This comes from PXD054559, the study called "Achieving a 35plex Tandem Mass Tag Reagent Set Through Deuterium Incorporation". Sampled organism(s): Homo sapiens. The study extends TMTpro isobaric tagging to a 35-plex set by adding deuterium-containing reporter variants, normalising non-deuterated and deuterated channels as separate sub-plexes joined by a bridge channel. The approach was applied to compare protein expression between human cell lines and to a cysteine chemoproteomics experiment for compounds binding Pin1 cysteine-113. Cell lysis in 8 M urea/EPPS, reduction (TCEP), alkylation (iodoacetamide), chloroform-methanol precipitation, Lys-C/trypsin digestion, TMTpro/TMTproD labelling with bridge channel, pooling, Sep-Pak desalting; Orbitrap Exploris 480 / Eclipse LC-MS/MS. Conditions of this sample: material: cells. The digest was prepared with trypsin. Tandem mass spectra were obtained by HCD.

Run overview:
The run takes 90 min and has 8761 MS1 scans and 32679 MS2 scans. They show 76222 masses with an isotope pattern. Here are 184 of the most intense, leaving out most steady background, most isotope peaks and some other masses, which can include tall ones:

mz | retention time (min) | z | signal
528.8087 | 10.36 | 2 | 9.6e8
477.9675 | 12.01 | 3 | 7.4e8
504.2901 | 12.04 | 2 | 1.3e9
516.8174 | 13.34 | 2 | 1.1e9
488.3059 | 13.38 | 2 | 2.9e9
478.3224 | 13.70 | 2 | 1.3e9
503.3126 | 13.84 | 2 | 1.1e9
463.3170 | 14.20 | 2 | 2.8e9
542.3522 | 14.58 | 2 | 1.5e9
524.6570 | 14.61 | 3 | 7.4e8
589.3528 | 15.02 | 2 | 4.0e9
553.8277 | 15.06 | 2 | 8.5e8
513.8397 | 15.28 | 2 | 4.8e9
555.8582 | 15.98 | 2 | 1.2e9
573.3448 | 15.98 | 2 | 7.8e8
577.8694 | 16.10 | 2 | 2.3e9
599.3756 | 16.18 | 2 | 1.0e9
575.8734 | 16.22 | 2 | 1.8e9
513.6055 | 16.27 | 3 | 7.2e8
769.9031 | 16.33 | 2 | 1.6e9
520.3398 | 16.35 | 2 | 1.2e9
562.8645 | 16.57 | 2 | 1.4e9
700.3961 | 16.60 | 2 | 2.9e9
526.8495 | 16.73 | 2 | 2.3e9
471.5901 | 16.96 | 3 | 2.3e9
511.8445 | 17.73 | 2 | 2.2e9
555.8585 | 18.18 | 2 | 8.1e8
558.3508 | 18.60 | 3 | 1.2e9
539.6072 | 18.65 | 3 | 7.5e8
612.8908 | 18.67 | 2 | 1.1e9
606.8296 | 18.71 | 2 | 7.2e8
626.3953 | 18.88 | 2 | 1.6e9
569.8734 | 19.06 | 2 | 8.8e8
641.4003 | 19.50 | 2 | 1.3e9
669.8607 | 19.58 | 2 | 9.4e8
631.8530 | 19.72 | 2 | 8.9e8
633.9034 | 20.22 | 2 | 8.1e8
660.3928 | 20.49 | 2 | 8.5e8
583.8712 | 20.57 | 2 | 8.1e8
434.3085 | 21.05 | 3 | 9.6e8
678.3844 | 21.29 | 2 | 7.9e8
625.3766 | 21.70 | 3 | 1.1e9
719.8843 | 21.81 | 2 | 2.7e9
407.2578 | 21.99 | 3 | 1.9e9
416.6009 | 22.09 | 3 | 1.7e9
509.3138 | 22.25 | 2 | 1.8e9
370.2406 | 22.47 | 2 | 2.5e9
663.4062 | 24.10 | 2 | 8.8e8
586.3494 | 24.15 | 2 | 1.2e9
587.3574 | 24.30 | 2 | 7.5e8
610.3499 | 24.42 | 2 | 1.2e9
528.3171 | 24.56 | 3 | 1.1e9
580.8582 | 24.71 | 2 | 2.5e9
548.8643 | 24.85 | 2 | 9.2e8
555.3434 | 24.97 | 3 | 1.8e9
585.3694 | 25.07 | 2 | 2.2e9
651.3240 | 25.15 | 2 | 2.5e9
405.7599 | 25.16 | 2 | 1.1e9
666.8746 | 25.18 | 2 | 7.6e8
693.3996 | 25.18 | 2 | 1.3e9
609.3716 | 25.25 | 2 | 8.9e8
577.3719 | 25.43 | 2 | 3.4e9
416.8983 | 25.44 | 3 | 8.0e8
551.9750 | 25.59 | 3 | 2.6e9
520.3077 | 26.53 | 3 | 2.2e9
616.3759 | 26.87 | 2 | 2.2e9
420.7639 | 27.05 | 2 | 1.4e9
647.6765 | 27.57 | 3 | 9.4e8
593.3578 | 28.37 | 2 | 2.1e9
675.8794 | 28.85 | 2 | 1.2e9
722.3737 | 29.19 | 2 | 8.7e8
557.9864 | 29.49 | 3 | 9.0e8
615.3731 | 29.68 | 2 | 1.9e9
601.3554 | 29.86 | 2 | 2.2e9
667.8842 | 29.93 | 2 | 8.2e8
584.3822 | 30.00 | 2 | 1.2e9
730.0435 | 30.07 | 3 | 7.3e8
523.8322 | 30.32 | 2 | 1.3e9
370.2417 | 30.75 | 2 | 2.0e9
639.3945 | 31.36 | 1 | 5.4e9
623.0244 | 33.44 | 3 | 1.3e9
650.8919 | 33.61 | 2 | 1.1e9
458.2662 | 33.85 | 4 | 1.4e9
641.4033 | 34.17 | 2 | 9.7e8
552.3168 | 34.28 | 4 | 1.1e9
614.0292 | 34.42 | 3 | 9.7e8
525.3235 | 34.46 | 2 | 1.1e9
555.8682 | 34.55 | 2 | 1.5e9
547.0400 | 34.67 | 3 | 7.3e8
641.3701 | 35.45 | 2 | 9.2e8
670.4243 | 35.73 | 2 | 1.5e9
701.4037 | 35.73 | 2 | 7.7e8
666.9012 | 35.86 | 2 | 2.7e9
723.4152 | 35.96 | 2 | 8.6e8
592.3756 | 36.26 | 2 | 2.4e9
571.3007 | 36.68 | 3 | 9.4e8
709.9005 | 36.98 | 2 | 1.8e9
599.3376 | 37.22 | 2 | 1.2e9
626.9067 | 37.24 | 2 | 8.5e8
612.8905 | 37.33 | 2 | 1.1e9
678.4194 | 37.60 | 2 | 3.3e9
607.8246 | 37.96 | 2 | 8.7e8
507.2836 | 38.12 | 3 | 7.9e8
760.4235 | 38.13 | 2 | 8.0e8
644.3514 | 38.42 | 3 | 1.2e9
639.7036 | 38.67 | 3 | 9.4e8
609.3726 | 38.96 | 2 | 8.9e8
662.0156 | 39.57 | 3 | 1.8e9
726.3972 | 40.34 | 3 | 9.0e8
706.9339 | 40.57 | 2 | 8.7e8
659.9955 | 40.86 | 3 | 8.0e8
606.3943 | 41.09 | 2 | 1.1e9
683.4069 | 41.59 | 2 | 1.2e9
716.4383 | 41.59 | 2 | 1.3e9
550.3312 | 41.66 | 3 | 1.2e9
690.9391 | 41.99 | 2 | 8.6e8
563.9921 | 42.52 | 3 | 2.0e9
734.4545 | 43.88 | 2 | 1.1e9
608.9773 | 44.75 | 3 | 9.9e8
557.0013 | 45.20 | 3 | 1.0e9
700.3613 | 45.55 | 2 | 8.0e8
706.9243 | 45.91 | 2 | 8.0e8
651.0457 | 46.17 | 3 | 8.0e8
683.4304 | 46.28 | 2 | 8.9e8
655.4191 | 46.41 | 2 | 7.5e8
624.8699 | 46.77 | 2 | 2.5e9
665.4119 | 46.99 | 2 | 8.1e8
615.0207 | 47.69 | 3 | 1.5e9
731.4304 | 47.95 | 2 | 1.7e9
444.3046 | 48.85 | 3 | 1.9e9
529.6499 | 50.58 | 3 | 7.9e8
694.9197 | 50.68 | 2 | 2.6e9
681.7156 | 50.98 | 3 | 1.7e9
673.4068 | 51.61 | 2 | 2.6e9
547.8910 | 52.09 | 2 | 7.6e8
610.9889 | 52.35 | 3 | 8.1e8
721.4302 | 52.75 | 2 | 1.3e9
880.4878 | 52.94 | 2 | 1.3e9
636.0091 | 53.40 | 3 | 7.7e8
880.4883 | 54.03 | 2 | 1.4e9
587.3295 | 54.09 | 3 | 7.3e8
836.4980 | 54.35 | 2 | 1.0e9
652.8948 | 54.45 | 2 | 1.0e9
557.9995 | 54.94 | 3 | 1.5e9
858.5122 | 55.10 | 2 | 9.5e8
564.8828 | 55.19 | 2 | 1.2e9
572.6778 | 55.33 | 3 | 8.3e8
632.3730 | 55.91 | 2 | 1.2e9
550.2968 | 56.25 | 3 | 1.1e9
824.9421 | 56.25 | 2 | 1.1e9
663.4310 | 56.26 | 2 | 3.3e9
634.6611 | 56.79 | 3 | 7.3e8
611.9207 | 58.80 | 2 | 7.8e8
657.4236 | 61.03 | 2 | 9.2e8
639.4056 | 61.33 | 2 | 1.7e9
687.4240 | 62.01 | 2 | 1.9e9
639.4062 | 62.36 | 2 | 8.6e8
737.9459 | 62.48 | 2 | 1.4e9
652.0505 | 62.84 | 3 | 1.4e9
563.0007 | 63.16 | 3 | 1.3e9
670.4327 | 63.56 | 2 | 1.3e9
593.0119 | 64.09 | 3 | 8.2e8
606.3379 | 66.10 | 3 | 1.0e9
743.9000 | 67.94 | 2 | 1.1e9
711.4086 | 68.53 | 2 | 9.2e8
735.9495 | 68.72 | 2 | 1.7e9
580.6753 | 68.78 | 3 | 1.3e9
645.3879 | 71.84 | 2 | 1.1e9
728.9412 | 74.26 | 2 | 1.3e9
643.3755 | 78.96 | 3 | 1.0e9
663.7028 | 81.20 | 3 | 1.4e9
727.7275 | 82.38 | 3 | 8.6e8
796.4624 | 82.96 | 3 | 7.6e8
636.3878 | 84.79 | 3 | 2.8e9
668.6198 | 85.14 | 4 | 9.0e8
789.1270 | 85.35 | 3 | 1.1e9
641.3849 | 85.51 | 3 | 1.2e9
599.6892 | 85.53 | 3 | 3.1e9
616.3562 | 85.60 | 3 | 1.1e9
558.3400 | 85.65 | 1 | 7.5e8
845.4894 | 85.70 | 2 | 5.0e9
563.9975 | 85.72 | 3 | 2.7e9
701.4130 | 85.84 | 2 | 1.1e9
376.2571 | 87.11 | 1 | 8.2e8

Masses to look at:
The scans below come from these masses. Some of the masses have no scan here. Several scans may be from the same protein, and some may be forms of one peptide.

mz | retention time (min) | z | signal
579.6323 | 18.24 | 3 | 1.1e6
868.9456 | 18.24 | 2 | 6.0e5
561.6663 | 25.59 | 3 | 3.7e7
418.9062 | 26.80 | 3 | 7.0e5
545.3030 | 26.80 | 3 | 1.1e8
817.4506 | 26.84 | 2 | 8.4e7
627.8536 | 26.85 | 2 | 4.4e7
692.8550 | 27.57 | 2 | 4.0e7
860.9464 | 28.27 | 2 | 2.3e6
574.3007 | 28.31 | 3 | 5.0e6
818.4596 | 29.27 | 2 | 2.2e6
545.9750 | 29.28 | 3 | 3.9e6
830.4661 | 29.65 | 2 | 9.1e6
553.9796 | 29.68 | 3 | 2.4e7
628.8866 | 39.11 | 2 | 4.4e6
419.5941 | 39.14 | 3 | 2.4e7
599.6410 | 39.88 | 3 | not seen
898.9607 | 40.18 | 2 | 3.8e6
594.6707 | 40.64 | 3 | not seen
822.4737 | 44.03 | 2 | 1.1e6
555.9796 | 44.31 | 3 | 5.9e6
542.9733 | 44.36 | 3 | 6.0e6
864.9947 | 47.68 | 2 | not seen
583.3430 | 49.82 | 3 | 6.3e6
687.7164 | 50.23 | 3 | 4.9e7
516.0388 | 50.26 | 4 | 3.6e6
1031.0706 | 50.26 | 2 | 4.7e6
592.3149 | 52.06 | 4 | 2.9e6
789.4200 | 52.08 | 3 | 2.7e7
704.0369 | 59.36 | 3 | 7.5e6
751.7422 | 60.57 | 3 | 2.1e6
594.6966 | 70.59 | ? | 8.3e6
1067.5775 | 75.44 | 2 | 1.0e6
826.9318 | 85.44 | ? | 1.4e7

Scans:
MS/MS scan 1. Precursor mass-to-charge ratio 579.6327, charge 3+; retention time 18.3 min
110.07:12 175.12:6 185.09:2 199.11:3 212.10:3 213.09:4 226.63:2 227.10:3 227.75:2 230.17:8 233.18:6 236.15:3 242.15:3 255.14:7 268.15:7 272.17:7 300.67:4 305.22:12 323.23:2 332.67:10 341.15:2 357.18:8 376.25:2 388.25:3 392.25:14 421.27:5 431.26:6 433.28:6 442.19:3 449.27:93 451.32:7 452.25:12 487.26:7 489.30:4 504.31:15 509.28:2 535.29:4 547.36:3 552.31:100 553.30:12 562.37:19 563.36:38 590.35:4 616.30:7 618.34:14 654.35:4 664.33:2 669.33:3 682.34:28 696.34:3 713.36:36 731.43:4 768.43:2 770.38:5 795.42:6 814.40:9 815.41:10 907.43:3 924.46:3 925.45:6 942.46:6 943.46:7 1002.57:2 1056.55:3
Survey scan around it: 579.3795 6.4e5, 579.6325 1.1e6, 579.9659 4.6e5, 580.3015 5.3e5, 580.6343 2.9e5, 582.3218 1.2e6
Fragment assignments: {"y1": 175.12, "y2-NH3": 255.14, "y2": 272.17, "tag ion": 305.22, "int. PEN": 341.15, "y6 2+": 357.18, "int. TPEN": 442.19, "b1": 452.25, "y4": 487.26, "b2-CH4SO": 489.30, "b2-H2O": 535.29, "b2": 553.30, "y5": 616.30, "b3-CH4SO": 618.34, "a3": 654.35, "b3-H2O": 664.33, "b3": 682.34, "y6-NH3": 696.34, "y6": 713.36, "b4-CH4SO": 731.43, "b4": 795.42, "y7": 814.40, "y8": 942.46, "y8 M+1": 943.46}
Candidate sequences:
- [+304.2071]-M[+15.9949]TEIQTPENTPR, probability 99%
Protein: Structural maintenance of chromosomes protein 4 (SMC4, Q9NTJ3)

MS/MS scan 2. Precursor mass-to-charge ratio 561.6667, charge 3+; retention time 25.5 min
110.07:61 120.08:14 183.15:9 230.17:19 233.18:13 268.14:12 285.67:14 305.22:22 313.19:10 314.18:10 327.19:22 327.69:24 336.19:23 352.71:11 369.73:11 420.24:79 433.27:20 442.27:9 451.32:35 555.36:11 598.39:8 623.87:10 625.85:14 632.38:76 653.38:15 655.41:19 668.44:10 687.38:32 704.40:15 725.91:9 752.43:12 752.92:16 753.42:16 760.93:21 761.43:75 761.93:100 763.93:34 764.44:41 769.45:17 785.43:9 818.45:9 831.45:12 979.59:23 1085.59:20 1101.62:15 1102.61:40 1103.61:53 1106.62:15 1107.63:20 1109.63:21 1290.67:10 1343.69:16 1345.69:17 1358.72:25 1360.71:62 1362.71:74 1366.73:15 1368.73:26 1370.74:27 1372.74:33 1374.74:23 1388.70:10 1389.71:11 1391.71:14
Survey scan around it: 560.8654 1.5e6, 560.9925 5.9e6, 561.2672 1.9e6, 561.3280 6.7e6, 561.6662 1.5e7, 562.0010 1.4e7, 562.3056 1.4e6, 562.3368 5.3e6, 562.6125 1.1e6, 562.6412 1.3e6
Fragment assignments: {"immonium F": 120.08, "tag ion": 305.22, "b3 2+": 352.71, "b1": 420.24, "y1": 451.32, "y2": 598.39, "y8-NH3 2+": 623.87, "y8 2+": 632.38, "y3": 655.41, "b3-NH3": 687.38, "b3": 704.40, "y4-NH3": 752.43, "y4": 769.45, "y6": 979.59, "b7": 1085.59}
Candidate sequences:
- [+304.2071]-DQRPLNGFK[+304.2071], probability 99%
Protein: MMS19 nucleotide excision repair protein homolog (MMS19, Q96T76)

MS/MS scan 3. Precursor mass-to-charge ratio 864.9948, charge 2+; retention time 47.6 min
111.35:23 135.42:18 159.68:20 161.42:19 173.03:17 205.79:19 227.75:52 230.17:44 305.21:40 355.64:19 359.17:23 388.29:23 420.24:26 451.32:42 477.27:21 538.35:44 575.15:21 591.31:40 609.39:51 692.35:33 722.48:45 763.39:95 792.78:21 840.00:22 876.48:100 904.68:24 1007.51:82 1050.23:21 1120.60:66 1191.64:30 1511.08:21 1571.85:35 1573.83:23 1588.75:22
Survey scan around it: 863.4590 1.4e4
Fragment assignments: {"tag ion": 305.21, "b1": 420.24, "y1": 451.32, "b2": 477.27, "y2": 538.35, "b3": 591.31, "y3": 609.39, "b4": 692.35, "y4": 722.48, "b5": 763.39, "b6": 876.48, "b7": 1007.51, "b8": 1120.60, "b9": 1191.64}
Candidate sequences:
- [+304.2071]-DGNTALMIASK[+304.2071], probability 99%
Protein: Kinase D-interacting substrate of 220 kDa (KIDINS220, Q9ULH0)

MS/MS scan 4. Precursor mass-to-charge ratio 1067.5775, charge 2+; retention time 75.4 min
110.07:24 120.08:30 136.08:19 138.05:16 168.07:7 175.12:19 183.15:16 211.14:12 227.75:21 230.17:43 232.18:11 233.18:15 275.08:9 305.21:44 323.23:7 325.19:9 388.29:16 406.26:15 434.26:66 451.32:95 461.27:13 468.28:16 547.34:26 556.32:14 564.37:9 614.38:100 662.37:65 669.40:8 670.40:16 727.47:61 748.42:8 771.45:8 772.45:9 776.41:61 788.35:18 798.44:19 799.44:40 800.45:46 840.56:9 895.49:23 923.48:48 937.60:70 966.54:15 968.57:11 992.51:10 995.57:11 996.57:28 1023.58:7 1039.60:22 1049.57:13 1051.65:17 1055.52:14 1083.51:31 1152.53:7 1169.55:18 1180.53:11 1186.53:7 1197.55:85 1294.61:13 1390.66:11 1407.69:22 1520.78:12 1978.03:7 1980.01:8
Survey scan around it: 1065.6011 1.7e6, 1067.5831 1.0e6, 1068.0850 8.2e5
Fragment assignments: {"immonium F": 120.08, "immonium Y": 136.08, "int. PI-CO": 183.15, "int. PI": 211.14, "int. C[+57.0215]N": 275.08, "tag ion": 305.21, "int. NPI": 325.19, "a1": 406.26, "b1": 434.26, "y1": 451.32, "b2": 547.34, "y2": 614.38, "b3": 662.37, "y3": 727.47, "a4": 748.42, "b4": 776.41, "y4": 840.56, "a5": 895.49, "b5": 923.48, "y5": 937.60, "y6": 1051.65, "a6": 1055.52, "b6": 1083.51, "a7": 1169.55, "b7-NH3": 1180.53, "b7": 1197.55, "b8": 1294.61, "b9-NH3": 1390.66, "b9": 1407.69, "b10": 1520.78}
Candidate sequences:
- [+304.2071]-ELDNFC[+57.0215]NPIIYK[+304.2071], probability 99%
Protein: Heat shock 70 kDa protein 4L (HSPA4L, O95757)

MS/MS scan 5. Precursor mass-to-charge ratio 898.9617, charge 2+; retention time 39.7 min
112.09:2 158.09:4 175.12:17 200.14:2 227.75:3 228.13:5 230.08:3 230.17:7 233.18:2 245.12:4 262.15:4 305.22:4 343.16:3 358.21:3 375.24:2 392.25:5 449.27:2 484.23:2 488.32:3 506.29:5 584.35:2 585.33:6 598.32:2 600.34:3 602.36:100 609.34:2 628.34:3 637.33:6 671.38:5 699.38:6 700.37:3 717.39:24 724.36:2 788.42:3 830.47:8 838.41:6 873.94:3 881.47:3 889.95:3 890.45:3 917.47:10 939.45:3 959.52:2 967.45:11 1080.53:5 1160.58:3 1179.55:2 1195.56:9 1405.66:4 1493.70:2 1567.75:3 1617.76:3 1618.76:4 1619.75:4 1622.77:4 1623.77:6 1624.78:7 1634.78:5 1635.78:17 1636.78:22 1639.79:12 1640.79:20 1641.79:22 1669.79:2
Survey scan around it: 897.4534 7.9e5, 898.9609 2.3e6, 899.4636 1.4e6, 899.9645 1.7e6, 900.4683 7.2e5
Fragment assignments: {"immonium R-NH3": 112.09, "y1-NH3": 158.09, "y1": 175.12, "int. NI-CO": 200.14, "int. NI": 228.13, "int. N[+0.9840]N": 230.08, "y2-NH3": 245.12, "y2": 262.15, "tag ion": 305.22, "int. LN[+0.9840]N": 343.16, "y3-NH3": 358.21, "y3": 375.24, "b1": 392.25, "b2": 449.27, "y4": 488.32, "b3": 506.29, "y5-H2O": 584.35, "y5-NH3": 585.33, "y5": 602.36, "a4": 609.34, "b4": 637.33, "y6-H2O": 699.38, "y6-NH3": 700.37, "y6": 717.39, "b5": 724.36, "y7": 830.47, "b6": 838.41, "parent-H2O 2+": 889.95, "parent-NH3 2+": 890.45, "a7": 939.45, "y8": 959.52, "b7": 967.45, "b8": 1080.53, "y10": 1160.58, "b9": 1195.56, "y13": 1405.66}
Candidate sequences:
- [+304.2071]-SGGMSNELN[+0.9840]NIISR, probability 99%
Protein: ATP-citrate synthase (ACLY, P53396)

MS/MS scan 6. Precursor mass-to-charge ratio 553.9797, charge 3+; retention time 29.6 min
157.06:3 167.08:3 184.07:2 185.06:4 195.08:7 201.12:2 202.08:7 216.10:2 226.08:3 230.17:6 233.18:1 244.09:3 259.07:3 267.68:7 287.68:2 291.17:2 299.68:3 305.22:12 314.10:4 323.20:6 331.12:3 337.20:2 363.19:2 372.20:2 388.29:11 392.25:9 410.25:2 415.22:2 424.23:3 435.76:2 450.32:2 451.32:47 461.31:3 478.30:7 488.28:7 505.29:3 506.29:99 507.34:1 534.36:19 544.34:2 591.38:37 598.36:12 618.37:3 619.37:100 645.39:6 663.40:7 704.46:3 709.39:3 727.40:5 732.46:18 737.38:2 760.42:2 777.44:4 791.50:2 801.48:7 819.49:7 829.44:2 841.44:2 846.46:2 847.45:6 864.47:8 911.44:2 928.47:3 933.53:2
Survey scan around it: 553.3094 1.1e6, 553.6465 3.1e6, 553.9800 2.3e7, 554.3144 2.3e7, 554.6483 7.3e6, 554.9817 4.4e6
Fragment assignments: {"int. SN-H2O": 184.07, "int. LS": 201.12, "int. SN": 202.08, "int. NE-CO": 216.10, "int. NE-H2O": 226.08, "int. NE": 244.09, "y2-CH4SO 2+": 267.68, "y2-NH3 2+": 291.17, "y2 2+": 299.68, "tag ion": 305.22, "int. SNE": 331.12, "b1": 392.25, "y1": 451.32, "a2": 478.30, "b2-H2O": 488.28, "b2": 506.29, "y2-CH4SO": 534.36, "a3": 591.38, "y2": 598.36, "b3": 619.37, "y3-CH4SO": 663.40, "a4": 704.46, "y3-H2O": 709.39, "y3": 727.40, "b4": 732.46, "y4-CH4SO": 777.44, "a5": 791.50, "b5-H2O": 801.48, "b5": 819.49, "y4": 841.44, "y5-CH4SO": 864.47, "y5-NH3": 911.44, "y5": 928.47, "b6": 933.53}
Candidate sequences:
- [+304.2071]-SNILSNEM[+15.9949]K[+304.2071], probability 99%
Protein: Structural maintenance of chromosomes protein 4 (SMC4, Q9NTJ3)

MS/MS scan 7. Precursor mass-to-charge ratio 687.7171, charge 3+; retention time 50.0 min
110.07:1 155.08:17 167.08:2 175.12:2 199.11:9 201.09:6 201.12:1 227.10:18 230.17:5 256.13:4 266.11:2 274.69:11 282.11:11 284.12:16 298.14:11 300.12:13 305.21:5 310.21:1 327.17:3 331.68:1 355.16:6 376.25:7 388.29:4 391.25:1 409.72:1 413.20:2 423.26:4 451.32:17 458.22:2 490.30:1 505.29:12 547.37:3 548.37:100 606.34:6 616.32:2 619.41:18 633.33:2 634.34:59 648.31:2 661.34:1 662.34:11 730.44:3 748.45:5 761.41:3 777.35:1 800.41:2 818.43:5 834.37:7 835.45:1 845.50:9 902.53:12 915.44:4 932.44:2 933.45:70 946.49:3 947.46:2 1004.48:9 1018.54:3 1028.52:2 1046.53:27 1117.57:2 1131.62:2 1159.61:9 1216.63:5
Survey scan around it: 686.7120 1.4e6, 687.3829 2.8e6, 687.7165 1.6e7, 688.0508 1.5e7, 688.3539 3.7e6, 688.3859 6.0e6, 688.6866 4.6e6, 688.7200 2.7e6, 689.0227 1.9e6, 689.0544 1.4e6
Fragment assignments: {"int. GP": 155.08, "int. EP-CO": 199.11, "int. EA": 201.09, "int. EP": 227.10, "int. GPE-H2O": 266.11, "y2 2+": 274.69, "int. PSD-H2O": 282.11, "int. GPE": 284.12, "int. PEA": 298.14, "int. PSD": 300.12, "tag ion": 305.21, "y3 2+": 310.21, "int. GPEA": 355.16, "b1": 376.25, "int. PSDL": 413.20, "y5 2+": 423.26, "y1": 451.32, "b2": 505.29, "y2": 548.37, "a3": 606.34, "b3-H2O": 616.32, "y3": 619.41, "b3": 634.34, "y4-H2O": 730.44, "y4": 748.45, "b5-H2O": 800.41, "b5": 818.43, "y5": 845.50, "y6": 902.53, "b6-H2O": 915.44, "b6": 933.45, "a7": 1018.54, "b7-H2O": 1028.52, "b7": 1046.53, "a8": 1131.62, "b8": 1159.61, "b9": 1216.63}
Candidate sequences:
- [+304.2071]-AEEPSDLIGPEAPK[+304.2071], probability 99%
Protein: NF-kappa-B-activating protein (NKAP, Q8N5F7)

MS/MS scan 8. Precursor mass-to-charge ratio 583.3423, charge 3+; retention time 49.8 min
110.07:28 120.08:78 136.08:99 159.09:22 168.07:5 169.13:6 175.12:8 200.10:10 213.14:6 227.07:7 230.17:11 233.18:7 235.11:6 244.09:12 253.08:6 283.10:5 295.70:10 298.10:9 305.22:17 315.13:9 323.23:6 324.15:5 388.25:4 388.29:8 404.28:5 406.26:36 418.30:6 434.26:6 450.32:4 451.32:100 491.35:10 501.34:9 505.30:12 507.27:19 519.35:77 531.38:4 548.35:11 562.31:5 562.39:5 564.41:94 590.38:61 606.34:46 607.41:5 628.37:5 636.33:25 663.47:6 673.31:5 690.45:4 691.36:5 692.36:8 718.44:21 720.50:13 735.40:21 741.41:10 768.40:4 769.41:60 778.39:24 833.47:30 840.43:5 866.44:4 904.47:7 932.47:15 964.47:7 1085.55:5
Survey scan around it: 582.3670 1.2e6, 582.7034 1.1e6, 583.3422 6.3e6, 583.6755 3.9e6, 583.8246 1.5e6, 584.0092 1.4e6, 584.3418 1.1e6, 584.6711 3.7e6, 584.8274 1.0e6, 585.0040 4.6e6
Fragment assignments: none
Candidate sequences: no reliable match

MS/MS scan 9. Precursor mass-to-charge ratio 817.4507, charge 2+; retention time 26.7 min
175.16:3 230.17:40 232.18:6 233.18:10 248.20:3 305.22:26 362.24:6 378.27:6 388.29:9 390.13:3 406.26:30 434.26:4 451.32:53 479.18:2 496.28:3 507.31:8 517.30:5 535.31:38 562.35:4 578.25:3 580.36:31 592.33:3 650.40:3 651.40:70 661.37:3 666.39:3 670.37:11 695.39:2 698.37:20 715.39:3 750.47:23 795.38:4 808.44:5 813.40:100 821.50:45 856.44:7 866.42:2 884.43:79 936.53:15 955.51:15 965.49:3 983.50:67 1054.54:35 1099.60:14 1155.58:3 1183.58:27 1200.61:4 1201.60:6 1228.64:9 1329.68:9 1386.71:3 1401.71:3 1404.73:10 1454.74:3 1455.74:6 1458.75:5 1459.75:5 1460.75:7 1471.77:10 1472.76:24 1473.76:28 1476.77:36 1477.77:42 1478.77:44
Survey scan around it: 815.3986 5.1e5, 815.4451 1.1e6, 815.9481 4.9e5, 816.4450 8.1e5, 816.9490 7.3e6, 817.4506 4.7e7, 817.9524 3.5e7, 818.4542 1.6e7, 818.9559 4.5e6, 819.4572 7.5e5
Fragment assignments: {"tag ion": 305.22, "a1": 378.27, "b1": 406.26, "y1": 451.32, "int. EYDA": 479.18, "a2": 507.31, "b2-H2O": 517.30, "b2": 535.31, "y2-H2O": 562.35, "y2": 580.36, "y3": 651.40, "a3": 670.37, "b3": 698.37, "y4": 750.47, "b4-H2O": 795.38, "parent-H2O 2+": 808.44, "b4": 813.40, "y5": 821.50, "a5": 856.44, "b5-H2O": 866.42, "b5": 884.43, "y6": 936.53, "a6": 955.51, "b6-H2O": 965.49, "b6": 983.50, "b7": 1054.54, "y7": 1099.60, "a8": 1155.58, "b8": 1183.58, "y8": 1228.64}
Candidate sequences:
- [+304.2071]-TEYDAVAEK[+304.2071], probability 99%
Protein: Structural maintenance of chromosomes protein 4 (SMC4, Q9NTJ3)

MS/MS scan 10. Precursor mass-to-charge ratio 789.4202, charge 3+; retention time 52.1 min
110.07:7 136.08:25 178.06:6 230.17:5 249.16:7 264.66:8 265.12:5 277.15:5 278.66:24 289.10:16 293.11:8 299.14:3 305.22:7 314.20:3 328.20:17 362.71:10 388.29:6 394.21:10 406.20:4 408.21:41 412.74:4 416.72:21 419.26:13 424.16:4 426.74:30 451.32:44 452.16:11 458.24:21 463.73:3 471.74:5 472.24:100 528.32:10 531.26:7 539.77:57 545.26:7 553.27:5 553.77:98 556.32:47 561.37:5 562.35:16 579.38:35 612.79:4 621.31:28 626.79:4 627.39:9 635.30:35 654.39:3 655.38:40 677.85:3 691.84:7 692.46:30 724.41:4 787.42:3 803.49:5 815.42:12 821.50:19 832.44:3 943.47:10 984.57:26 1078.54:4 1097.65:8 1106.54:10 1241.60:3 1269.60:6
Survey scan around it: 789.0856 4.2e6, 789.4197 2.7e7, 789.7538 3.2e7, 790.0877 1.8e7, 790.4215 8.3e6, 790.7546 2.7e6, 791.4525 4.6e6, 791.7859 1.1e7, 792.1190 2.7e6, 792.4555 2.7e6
Fragment assignments: {"immonium H": 110.07, "immonium Y": 136.08, "int. YI-CO": 249.16, "int. YE-CO": 265.12, "int. YI": 277.15, "b2 2+": 278.66, "int. C[+57.0215]Q": 289.10, "int. YE": 293.11, "tag ion": 305.22, "b3 2+": 328.20, "int. IYE": 406.20, "b4 2+": 408.21, "b1": 419.26, "y1": 451.32, "int. C[+57.0215]QY": 452.16, "b5-NH3 2+": 463.73, "b5 2+": 472.24, "a2": 528.32, "b6-NH3 2+": 545.26, "b6 2+": 553.77, "b2": 556.32, "y2-H2O": 561.37, "y2-NH3": 562.35, "y2": 579.38, "b7-NH3 2+": 626.79, "a3": 627.39, "b7 2+": 635.30, "b3": 655.38, "b8 2+": 691.84, "y3": 692.46, "a4": 787.42, "y4-H2O": 803.49, "b4": 815.42, "y4": 821.50, "b5": 943.47, "y5": 984.57, "a6": 1078.54, "y6": 1097.65, "b6": 1106.54, "a7": 1241.60, "b7": 1269.60}
Candidate sequences:
- [+304.2071]-NHVC[+57.0215]QYYIYELQK[+304.2071], probability 99%
Protein: Structural maintenance of chromosomes protein 4 (SMC4, Q9NTJ3)

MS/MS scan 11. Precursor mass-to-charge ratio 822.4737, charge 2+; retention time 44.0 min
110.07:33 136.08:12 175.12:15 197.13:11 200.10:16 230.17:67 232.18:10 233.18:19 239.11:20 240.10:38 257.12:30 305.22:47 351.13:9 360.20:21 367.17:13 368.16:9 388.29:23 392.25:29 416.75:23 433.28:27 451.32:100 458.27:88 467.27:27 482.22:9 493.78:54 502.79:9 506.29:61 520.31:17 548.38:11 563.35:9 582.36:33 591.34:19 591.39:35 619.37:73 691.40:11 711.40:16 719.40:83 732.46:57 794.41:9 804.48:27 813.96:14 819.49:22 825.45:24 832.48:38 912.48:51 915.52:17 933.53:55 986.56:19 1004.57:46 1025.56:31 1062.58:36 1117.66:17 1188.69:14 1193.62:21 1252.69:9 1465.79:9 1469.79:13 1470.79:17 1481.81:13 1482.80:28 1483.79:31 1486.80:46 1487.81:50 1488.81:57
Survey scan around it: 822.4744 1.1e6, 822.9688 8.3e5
Relative to scan 6, this peptide measures about 15.98 Da lighter. Recurring here: that scan's b1, b2, b3, b4, b5, b6 and y1. Shifted by that mass: scan 6's y2 to 582.36, y3 to 711.40, y4 to 825.45, y5 to 912.48.
Fragment assignments: {"tag ion": 305.22, "b1": 392.25, "y1": 451.32, "b2": 506.29, "y2": 582.36, "b3": 619.37, "y3": 711.40, "b4": 732.46, "parent-NH3 2+": 813.96, "b5": 819.49, "y4": 825.45, "y5": 912.48, "b6-H2O": 915.52, "b6": 933.53, "y6": 1025.56, "b7": 1062.58, "b8": 1193.62, "y8": 1252.69}
Candidate sequences:
- [+304.2071]-SNILSNEMK[+304.2071], probability 90%
Protein: Structural maintenance of chromosomes protein 4 (SMC4, Q9NTJ3)

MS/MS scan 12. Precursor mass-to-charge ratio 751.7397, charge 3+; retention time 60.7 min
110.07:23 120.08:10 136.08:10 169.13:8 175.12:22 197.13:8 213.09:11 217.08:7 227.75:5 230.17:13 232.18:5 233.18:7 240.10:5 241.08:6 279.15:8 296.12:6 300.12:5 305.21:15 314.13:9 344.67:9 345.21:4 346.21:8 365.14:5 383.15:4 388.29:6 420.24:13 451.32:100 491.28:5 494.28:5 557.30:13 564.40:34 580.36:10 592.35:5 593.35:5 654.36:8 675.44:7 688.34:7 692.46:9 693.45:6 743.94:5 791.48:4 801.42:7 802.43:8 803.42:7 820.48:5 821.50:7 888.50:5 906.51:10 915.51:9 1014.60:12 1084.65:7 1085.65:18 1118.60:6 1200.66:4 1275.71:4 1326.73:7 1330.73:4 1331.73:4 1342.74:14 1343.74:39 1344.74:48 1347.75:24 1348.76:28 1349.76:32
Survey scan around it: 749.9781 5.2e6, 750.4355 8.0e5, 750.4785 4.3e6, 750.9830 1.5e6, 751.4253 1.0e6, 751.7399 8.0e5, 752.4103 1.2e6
Fragment assignments: {"immonium H": 110.07, "b2 2+": 279.15, "tag ion": 305.21, "b3 2+": 344.67, "b1": 420.24, "y1": 451.32, "b2": 557.30, "y2": 580.36, "y3-H2O": 675.44, "b3": 688.34, "y3": 693.45, "b4": 801.42, "y9-CH4SO": 1275.71}
Candidate sequences:
- [+304.2071]-DHMLIPVSM[+15.9949]SELEK[+304.2071], probability 98%
Protein: N(G),N(G)-dimethylarginine dimethylaminohydrolase 1 (DDAH1, O94760)

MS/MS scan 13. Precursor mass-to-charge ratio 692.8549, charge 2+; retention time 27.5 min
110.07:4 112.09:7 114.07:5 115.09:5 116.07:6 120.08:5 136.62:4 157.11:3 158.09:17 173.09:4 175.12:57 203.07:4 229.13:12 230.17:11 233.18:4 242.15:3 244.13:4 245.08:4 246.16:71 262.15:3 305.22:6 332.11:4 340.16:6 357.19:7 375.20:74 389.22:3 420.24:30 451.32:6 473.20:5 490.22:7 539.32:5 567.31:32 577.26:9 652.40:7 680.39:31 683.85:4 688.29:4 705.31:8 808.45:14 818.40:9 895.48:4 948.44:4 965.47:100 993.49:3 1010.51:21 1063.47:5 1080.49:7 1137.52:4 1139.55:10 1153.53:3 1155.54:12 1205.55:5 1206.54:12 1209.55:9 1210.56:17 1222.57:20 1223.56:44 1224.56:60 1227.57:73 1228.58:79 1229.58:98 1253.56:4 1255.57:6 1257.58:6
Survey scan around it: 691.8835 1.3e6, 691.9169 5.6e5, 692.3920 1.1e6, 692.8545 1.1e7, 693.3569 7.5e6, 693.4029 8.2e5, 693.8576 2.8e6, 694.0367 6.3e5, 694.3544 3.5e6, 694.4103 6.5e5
Fragment assignments: {"immonium R-NH3": 112.09, "immonium F": 120.08, "y1-H2O": 157.11, "y1-NH3": 158.09, "y1": 175.12, "int. SD": 203.07, "y2-NH3": 229.13, "int. LQ": 242.15, "int. DE": 245.08, "y2": 246.16, "tag ion": 305.22, "int. SDE": 332.11, "y3-H2O": 357.19, "y3": 375.20, "int. FLQ": 389.22, "b1": 420.24, "y4-NH3": 473.20, "y4": 490.22, "a2": 539.32, "b2": 567.31, "y5": 577.26, "a3": 652.40, "b3": 680.39, "parent-H2O 2+": 683.85, "y6-NH3": 688.29, "y6": 705.31, "b4": 808.45, "y7": 818.40, "b5": 895.48, "y8-NH3": 948.44, "y8": 965.47, "b6-NH3": 993.49, "b6": 1010.51, "b7": 1139.55}
Candidate sequences:
- [+304.2071]-DFLQSDEAR, probability 99%
Protein: E3 ubiquitin-protein ligase ZNF598 (ZNF598, Q86UK7)

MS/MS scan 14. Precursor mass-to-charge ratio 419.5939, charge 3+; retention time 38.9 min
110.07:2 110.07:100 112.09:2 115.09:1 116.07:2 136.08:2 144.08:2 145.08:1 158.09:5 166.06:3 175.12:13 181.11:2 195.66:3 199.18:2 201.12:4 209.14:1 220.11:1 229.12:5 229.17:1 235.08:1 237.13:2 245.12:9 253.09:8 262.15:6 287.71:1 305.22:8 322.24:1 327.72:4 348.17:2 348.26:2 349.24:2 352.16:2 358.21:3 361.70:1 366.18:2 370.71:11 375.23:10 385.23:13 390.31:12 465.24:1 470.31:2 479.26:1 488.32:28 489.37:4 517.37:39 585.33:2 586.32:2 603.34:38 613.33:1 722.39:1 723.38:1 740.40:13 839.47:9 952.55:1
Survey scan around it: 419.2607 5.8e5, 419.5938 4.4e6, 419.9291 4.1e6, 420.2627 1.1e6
Fragment assignments: {"immonium H": 110.07, "immonium R-NH3": 112.09, "y1-NH3": 158.09, "y1": 175.12, "int. IS": 201.12, "int. VH-CO": 209.14, "int. DL": 229.12, "int. VH": 237.13, "y2-NH3": 245.12, "int. HD": 253.09, "y2": 262.15, "tag ion": 305.22, "b3 2+": 327.72, "int. VHD": 352.16, "y3-NH3": 358.21, "y6-H2O 2+": 361.70, "int. HDL": 366.18, "y6 2+": 370.71, "y3": 375.23, "b4 2+": 385.23, "a1": 390.31, "int. VHDL": 465.24, "y4-H2O": 470.31, "int. HDLI": 479.26, "y4": 488.32, "a2": 489.37, "b2": 517.37, "y5-H2O": 585.33, "y5-NH3": 586.32, "y5": 603.34, "y6-H2O": 722.39, "y6-NH3": 723.38, "y6": 740.40, "y7": 839.47}
Candidate sequences:
- [+304.2071]-IVHDLISR, probability 99%
Protein: MMS19 nucleotide excision repair protein homolog (MMS19, Q96T76)

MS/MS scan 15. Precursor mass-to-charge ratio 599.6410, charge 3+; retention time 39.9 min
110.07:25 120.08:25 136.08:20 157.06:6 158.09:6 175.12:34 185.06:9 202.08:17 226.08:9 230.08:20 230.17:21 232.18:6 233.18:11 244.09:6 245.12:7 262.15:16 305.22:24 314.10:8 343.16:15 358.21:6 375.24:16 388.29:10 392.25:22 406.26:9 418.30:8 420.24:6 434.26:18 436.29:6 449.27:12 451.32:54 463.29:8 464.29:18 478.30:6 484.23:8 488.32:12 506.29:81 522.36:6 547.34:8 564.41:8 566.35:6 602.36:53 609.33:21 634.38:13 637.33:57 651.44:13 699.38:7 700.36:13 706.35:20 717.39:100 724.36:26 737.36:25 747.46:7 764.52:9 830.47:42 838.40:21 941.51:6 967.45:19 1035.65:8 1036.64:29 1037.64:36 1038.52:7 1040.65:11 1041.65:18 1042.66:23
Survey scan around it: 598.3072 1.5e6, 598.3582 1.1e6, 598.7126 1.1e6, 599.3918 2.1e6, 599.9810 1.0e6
Same neutral mass as scan 5, at another charge and at about the same time. Recurring here: scan 5's b7, y1, y2, y3, y4, y5, y6 and y7.
Fragment assignments: {"y1-NH3": 158.09, "y1": 175.12, "int. SN": 202.08, "int. NE-H2O": 226.08, "int. N[+0.9840]N": 230.08, "int. NE": 244.09, "y2-NH3": 245.12, "y2": 262.15, "tag ion": 305.22, "int. LN[+0.9840]N": 343.16, "y3-NH3": 358.21, "y3": 375.24, "b1": 392.25, "b2": 449.27, "a3": 478.30, "y4": 488.32, "b3": 506.29, "y5": 602.36, "a4": 609.33, "b4": 637.33, "y6-H2O": 699.38, "y6-NH3": 700.36, "b5-H2O": 706.35, "y6": 717.39, "b5": 724.36, "y7": 830.47, "b6": 838.40, "y8-H2O": 941.51, "b7": 967.45}
Candidate sequences:
- [+304.2071]-SGGMSNELN[+0.9840]NIISR, probability 98%
Protein: ATP-citrate synthase (ACLY, P53396)

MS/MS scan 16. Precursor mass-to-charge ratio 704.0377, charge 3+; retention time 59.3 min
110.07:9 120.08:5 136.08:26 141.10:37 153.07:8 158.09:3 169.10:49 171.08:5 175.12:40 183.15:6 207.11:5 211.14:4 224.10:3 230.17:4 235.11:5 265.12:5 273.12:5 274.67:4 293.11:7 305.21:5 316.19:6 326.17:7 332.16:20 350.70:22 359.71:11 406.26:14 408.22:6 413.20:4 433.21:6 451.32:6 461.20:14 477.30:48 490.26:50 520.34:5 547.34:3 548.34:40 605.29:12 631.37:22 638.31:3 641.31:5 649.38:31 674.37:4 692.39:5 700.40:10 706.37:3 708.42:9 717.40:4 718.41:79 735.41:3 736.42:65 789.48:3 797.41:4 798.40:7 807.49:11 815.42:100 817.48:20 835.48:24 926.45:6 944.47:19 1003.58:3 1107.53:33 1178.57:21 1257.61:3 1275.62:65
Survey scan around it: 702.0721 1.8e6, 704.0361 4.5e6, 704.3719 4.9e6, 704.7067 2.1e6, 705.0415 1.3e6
Fragment assignments: {"immonium Y": 136.08, "int. PA-CO": 141.10, "y1-NH3": 158.09, "int. PA": 169.10, "y1": 175.12, "int. PL-CO": 183.15, "int. AY-CO": 207.11, "int. PL": 211.14, "int. AY": 235.11, "int. YE-CO": 265.12, "y2-NH3": 273.12, "int. YE": 293.11, "tag ion": 305.21, "int. PLD": 326.17, "int. PAY": 332.16, "b1": 406.26, "y7 2+": 408.22, "int. PLDS": 413.20, "int. PAYE": 461.20, "b2": 477.30, "y4": 490.26, "a3": 520.34, "b3": 548.34, "y5": 605.29, "b4-H2O": 631.37, "y11 2+": 638.31, "int. PLDSLD": 641.31, "b4": 649.38, "a5": 708.42, "b5-H2O": 718.41, "b5": 736.42, "y7-H2O": 797.41, "y7-NH3": 798.40, "a6": 807.49, "y7": 815.42, "b6-H2O": 817.48, "b6": 835.48, "y8-H2O": 926.45, "y8": 944.47, "b8": 1003.58, "y9": 1107.53, "y10": 1178.57, "y11-H2O": 1257.61, "y11": 1275.62}
Candidate sequences:
- [+304.2071]-TAATSVPAYEPLDSLDR, probability 99%
Protein: RNA-binding protein 15 (RBM15, Q96T37)

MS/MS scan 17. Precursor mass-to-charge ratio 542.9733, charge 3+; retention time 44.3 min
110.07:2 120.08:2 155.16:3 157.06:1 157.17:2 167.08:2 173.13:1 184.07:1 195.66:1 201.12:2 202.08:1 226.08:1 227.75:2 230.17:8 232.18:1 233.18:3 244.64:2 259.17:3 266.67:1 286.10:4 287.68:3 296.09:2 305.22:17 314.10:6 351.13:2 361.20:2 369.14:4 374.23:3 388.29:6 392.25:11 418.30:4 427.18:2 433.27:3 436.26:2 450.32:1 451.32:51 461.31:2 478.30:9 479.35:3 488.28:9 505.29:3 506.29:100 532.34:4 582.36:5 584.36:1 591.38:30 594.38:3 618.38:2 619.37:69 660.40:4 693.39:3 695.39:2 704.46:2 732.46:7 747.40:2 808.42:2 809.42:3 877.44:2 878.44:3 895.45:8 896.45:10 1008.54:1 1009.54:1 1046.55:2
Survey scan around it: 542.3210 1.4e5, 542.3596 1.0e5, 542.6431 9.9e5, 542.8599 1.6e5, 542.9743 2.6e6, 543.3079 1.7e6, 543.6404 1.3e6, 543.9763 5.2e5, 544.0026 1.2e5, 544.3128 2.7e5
Compared with scan 11, the neutral mass is about 17.03 Da lighter. The peaks in common include scan 11's b1, b2, b3, b4, y1 and y2. Shifted by that mass: scan 11's y4 to 808.42, y5 to 895.45, y6 to 1008.54.
Fragment assignments: {"int. LS-CO": 173.13, "int. LS": 201.12, "int. SN[-17.0265]E-H2O": 296.09, "tag ion": 305.22, "int. SN[-17.0265]E": 314.10, "b1": 392.25, "int. LSN[-17.0265]E": 427.18, "y1": 451.32, "a2": 478.30, "b2-H2O": 488.28, "b2": 506.29, "y2": 582.36, "a3": 591.38, "b3": 619.37, "y3-H2O": 693.39, "a4": 704.46, "b4": 732.46, "y4": 808.42, "y5-H2O": 877.44, "y5": 895.45, "y6": 1008.54, "y6 M+1": 1009.54}
Candidate sequences:
- [+304.2071]-SNILSN[-17.0265]EMK[+304.2071], probability 75%
Protein: Structural maintenance of chromosomes protein 4 (SMC4, Q9NTJ3), if the peptide is right

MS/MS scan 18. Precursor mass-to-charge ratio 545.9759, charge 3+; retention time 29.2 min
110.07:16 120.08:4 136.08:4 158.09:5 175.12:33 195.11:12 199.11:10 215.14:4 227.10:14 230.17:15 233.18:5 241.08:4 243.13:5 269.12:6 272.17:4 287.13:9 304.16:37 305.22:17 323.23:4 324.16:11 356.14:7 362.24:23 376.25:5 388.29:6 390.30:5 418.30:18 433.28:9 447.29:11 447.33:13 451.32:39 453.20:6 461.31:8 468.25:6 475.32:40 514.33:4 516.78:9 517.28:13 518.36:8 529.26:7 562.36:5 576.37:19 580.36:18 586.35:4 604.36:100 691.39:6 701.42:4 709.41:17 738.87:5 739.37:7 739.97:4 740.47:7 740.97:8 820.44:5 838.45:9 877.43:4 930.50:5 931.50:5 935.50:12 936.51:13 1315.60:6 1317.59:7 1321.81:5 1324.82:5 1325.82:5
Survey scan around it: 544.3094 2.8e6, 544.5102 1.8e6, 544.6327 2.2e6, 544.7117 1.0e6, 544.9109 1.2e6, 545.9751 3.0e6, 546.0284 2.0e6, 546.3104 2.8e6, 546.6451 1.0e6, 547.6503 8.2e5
Fragment assignments: {"int. PP": 195.11, "int. EP-CO": 199.11, "int. LE-CO": 215.14, "int. EP": 227.10, "int. LE": 243.13, "tag ion": 305.22, "int. EPP": 324.16, "int. PEE": 356.14, "b1": 362.24, "a2": 447.33, "y1": 451.32, "int. EPPE": 453.20, "y5 2+": 468.25, "b2": 475.32, "y6 2+": 516.78, "y2-H2O": 562.36, "a3": 576.37, "y2": 580.36, "b3-H2O": 586.35, "b3": 604.36, "y3-H2O": 691.39, "b4": 701.42, "y3": 709.41, "y4-H2O": 820.44, "y4": 838.45, "y5": 935.50, "y5 M+1": 936.51}
Candidate sequences:
- [+304.2071]-GLEPPEEEK[+304.2071], probability 99%
Protein: DNA (cytosine-5)-methyltransferase 3A (DNMT3A, Q9Y6K1)

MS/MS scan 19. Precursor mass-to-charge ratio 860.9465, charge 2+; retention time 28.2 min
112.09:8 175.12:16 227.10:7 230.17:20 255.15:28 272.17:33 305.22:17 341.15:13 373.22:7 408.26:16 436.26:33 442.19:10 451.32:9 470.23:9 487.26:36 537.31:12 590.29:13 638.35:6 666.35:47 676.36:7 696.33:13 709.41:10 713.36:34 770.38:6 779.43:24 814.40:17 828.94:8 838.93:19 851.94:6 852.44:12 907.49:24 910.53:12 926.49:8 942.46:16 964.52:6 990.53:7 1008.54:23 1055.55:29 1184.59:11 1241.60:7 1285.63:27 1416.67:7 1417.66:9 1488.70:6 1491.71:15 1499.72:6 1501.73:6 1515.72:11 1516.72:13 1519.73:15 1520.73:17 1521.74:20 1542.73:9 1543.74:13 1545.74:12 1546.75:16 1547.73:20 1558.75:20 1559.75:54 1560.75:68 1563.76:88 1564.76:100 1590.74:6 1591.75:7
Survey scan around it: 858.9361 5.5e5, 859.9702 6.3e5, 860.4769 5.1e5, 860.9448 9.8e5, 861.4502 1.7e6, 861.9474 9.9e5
Against scan 1, this peptide measures about 16.00 Da lighter. Recurring here: scan 1's y1, y2, y4, y6, y7 and y8. Shifted by that mass: scan 1's b1 to 436.26, b2 to 537.31, b3 to 666.35, b4 to 779.43.
Fragment assignments: {"immonium R-NH3": 112.09, "y1": 175.12, "int. PE": 227.10, "y2-NH3": 255.15, "y2": 272.17, "tag ion": 305.22, "int. PEN": 341.15, "y3": 373.22, "a1": 408.26, "b1": 436.26, "int. TPEN": 442.19, "y4-NH3": 470.23, "y4": 487.26, "b2": 537.31, "a3": 638.35, "b3": 666.35, "y6-NH3": 696.33, "y6": 713.36, "b4": 779.43, "y7": 814.40, "parent-H2O 2+": 851.94, "parent-NH3 2+": 852.44, "b5": 907.49, "y8": 942.46, "b6-H2O": 990.53, "b6": 1008.54, "y9": 1055.55, "y10": 1184.59, "y11": 1285.63}
Candidate sequences:
- [+304.2071]-MTEIQTPENTPR, probability 99%
Protein: Structural maintenance of chromosomes protein 4 (SMC4, Q9NTJ3)

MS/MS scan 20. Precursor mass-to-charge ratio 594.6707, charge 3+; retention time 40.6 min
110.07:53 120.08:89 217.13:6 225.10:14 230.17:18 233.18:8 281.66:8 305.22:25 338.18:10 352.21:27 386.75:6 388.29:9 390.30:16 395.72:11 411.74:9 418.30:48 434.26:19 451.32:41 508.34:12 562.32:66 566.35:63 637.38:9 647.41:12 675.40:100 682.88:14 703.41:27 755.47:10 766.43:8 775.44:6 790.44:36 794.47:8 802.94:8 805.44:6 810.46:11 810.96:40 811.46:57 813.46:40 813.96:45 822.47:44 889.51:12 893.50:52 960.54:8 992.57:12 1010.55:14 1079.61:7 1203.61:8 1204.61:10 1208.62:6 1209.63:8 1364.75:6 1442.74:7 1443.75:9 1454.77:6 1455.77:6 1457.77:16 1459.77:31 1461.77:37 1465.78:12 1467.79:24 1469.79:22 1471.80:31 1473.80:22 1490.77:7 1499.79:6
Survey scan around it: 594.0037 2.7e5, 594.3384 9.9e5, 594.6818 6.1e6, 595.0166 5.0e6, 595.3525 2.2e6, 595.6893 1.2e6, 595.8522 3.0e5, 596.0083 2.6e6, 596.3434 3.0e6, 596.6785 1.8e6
Fragment assignments: {"immonium H": 110.07, "immonium F": 120.08, "int. SH": 225.10, "tag ion": 305.22, "y3 2+": 352.21, "y4 2+": 395.72, "b1": 434.26, "y1": 451.32, "b2": 562.32, "y2": 566.35, "a3": 647.41, "b3": 675.40, "y3": 703.41, "y4": 790.44, "a4": 794.47, "b4-NH3": 805.44, "b4": 822.47, "y5": 889.51, "b5": 893.50, "y6": 960.54, "b6": 992.57, "b7": 1079.61}
Candidate sequences:
- [+304.2071]-EQLFAVSHDK[+304.2071], probability 99%
Protein: Presequence protease, mitochondrial (PITRM1, Q5JRX3)

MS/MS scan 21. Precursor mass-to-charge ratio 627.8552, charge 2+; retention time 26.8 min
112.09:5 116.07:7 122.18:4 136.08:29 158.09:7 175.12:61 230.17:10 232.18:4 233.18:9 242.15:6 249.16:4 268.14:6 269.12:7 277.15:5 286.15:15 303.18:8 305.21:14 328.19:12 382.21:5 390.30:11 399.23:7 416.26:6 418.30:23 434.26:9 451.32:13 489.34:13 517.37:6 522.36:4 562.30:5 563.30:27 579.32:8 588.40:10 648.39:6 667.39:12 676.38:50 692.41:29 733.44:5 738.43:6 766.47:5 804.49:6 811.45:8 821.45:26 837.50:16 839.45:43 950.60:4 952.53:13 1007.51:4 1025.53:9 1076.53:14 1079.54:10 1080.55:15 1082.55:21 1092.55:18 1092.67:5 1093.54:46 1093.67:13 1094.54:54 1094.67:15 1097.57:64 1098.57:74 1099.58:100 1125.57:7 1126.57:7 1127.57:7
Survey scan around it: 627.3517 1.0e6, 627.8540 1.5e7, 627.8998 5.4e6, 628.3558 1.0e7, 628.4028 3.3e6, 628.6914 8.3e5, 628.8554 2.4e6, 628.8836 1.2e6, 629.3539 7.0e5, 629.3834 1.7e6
Fragment assignments: {"immonium R-NH3": 112.09, "immonium Y": 136.08, "y1-NH3": 158.09, "y1": 175.12, "y2-NH3": 286.15, "y2": 303.18, "tag ion": 305.21, "y3-NH3": 399.23, "y3": 416.26, "b1": 434.26, "y4-NH3": 562.30, "b2": 563.30, "y4": 579.32, "a3": 648.39, "b3": 676.38, "y5": 692.41, "a4": 811.45, "y6": 821.45, "b4": 839.45, "b5": 952.53}
Candidate sequences:
- [+304.2071]-EELYLQR, probability 99%
Protein: Structural maintenance of chromosomes protein 4 (SMC4, Q9NTJ3)

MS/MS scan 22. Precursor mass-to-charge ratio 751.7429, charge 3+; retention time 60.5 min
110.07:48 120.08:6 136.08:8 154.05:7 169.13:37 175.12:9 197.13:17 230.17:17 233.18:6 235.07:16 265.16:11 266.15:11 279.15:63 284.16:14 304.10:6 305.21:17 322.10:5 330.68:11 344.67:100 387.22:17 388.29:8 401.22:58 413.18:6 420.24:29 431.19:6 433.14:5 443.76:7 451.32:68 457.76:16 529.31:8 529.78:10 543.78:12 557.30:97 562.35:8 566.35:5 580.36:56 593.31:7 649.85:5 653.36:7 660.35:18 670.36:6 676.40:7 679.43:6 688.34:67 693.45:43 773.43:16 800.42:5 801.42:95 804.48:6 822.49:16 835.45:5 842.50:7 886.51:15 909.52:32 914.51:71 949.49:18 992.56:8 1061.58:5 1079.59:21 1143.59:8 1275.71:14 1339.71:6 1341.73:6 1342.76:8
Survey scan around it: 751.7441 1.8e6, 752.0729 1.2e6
The same precursor as scan 12 and at about the same time. The peaks in common include scan 12's b2, b2 2+, b3, b3 2+, b4, y1, y2 and y3.
Fragment assignments: {"immonium H": 110.07, "int. PV-CO": 169.13, "int. PV": 197.13, "int. SM[+15.9949]": 235.07, "int. PVS-H2O": 266.15, "b2 2+": 279.15, "int. PVS": 284.16, "int. SM[+15.9949]S-H2O": 304.10, "tag ion": 305.21, "int. SM[+15.9949]S": 322.10, "b3 2+": 344.67, "b4 2+": 401.22, "b1": 420.24, "int. PVSM[+15.9949]": 431.19, "y1": 451.32, "b5 2+": 457.76, "a2": 529.31, "b2": 557.30, "y2-H2O": 562.35, "y2": 580.36, "a3": 660.35, "y9 2+": 670.36, "b3": 688.34, "y3": 693.45, "a4": 773.43, "b4": 801.42, "y4-H2O": 804.48, "y4": 822.49, "a5": 886.51, "y5": 909.52, "b5": 914.51, "y6-CH4SO": 992.56, "y7-CH4SO": 1079.59, "y7": 1143.59, "y9-CH4SO": 1275.71, "y9": 1339.71}
Candidate sequences:
- [+304.2071]-DHMLIPVSM[+15.9949]SELEK[+304.2071], probability 99%
Protein: N(G),N(G)-dimethylarginine dimethylaminohydrolase 1 (DDAH1, O94760)

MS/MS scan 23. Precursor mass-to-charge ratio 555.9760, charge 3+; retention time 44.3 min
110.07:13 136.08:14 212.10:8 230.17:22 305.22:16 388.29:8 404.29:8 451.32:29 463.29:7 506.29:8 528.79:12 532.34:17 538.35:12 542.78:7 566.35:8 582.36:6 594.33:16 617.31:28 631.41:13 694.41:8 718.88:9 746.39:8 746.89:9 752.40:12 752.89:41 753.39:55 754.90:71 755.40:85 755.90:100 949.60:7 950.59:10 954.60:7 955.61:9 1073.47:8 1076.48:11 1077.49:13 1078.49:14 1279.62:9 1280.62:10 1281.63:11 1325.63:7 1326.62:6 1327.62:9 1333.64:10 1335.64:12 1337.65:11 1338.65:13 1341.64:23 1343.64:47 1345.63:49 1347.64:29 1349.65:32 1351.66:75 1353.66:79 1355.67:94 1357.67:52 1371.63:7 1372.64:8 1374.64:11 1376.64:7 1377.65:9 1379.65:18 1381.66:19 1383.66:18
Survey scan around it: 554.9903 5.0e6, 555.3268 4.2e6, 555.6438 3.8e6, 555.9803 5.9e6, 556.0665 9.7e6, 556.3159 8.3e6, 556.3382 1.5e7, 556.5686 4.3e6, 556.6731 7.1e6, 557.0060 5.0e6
Fragment assignments: none
Candidate sequences: no peptide assigned

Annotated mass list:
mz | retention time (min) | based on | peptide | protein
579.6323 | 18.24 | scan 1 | [+304.2071]-M[+15.9949]TEIQTPENTPR | SMC4
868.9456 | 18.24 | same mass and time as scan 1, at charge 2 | [+304.2071]-M[+15.9949]TEIQTPENTPR | SMC4
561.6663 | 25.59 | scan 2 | [+304.2071]-DQRPLNGFK[+304.2071] | MMS19
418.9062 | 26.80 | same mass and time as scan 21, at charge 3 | [+304.2071]-EELYLQR | SMC4
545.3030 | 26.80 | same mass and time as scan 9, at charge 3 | [+304.2071]-TEYDAVAEK[+304.2071] | SMC4
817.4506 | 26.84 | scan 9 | [+304.2071]-TEYDAVAEK[+304.2071] | SMC4
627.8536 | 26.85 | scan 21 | [+304.2071]-EELYLQR | SMC4
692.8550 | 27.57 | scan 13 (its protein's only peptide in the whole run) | [+304.2071]-DFLQSDEAR | ZNF598 (rests on one peptide)
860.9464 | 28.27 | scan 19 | [+304.2071]-MTEIQTPENTPR | SMC4
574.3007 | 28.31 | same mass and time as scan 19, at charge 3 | [+304.2071]-MTEIQTPENTPR | SMC4
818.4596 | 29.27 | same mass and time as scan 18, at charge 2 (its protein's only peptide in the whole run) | [+304.2071]-GLEPPEEEK[+304.2071] | DNMT3A (rests on one peptide)
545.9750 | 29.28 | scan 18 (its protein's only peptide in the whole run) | [+304.2071]-GLEPPEEEK[+304.2071] | DNMT3A (rests on one peptide)
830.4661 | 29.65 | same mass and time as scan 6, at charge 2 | [+304.2071]-SNILSNEM[+15.9949]K[+304.2071] | SMC4
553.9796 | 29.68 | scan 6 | [+304.2071]-SNILSNEM[+15.9949]K[+304.2071] | SMC4
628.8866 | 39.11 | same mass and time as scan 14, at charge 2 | [+304.2071]-IVHDLISR | MMS19
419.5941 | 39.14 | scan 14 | [+304.2071]-IVHDLISR | MMS19
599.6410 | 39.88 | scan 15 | [+304.2071]-SGGMSNELN[+0.9840]NIISR | ACLY
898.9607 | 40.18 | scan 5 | [+304.2071]-SGGMSNELN[+0.9840]NIISR | ACLY
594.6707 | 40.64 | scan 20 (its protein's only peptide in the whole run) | [+304.2071]-EQLFAVSHDK[+304.2071] | PITRM1 (rests on one peptide)
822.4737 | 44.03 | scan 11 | [+304.2071]-SNILSNEMK[+304.2071] | SMC4
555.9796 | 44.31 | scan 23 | not assigned | -
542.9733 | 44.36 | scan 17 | [+304.2071]-SNILSN[-17.0265]EMK[+304.2071] (uncertain) | SMC4, if the peptide is right
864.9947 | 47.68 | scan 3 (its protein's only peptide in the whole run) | [+304.2071]-DGNTALMIASK[+304.2071] | KIDINS220 (rests on one peptide)
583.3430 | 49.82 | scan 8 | not assigned | -
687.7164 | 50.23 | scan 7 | [+304.2071]-AEEPSDLIGPEAPK[+304.2071] | NKAP
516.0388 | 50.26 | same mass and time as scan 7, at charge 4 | [+304.2071]-AEEPSDLIGPEAPK[+304.2071] | NKAP
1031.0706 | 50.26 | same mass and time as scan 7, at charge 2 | [+304.2071]-AEEPSDLIGPEAPK[+304.2071] | NKAP
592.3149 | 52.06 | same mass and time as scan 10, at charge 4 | [+304.2071]-NHVC[+57.0215]QYYIYELQK[+304.2071] | SMC4
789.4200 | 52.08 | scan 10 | [+304.2071]-NHVC[+57.0215]QYYIYELQK[+304.2071] | SMC4
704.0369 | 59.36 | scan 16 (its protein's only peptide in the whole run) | [+304.2071]-TAATSVPAYEPLDSLDR | RBM15 (rests on one peptide)
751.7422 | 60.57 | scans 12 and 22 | [+304.2071]-DHMLIPVSM[+15.9949]SELEK[+304.2071] | DDAH1
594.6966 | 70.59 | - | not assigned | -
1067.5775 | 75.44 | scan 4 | [+304.2071]-ELDNFC[+57.0215]NPIIYK[+304.2071] | HSPA4L
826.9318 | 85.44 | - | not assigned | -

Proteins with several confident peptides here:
- Scans 1, 6, 9, 10, 11, 19 and 21: 5 peptides of Structural maintenance of chromosomes protein 4 (SMC4, Q9NTJ3). These scans cover residues 320-332, 355-363, 681-692, 868-876 and 1100-1106 of its 1288 residues. Scan 17 may belong here too.
- Scans 2 and 14: 2 peptides of MMS19 nucleotide excision repair protein homolog (MMS19, Q96T76). These scans cover residues 196-203 and 433-441 of its 1030 residues.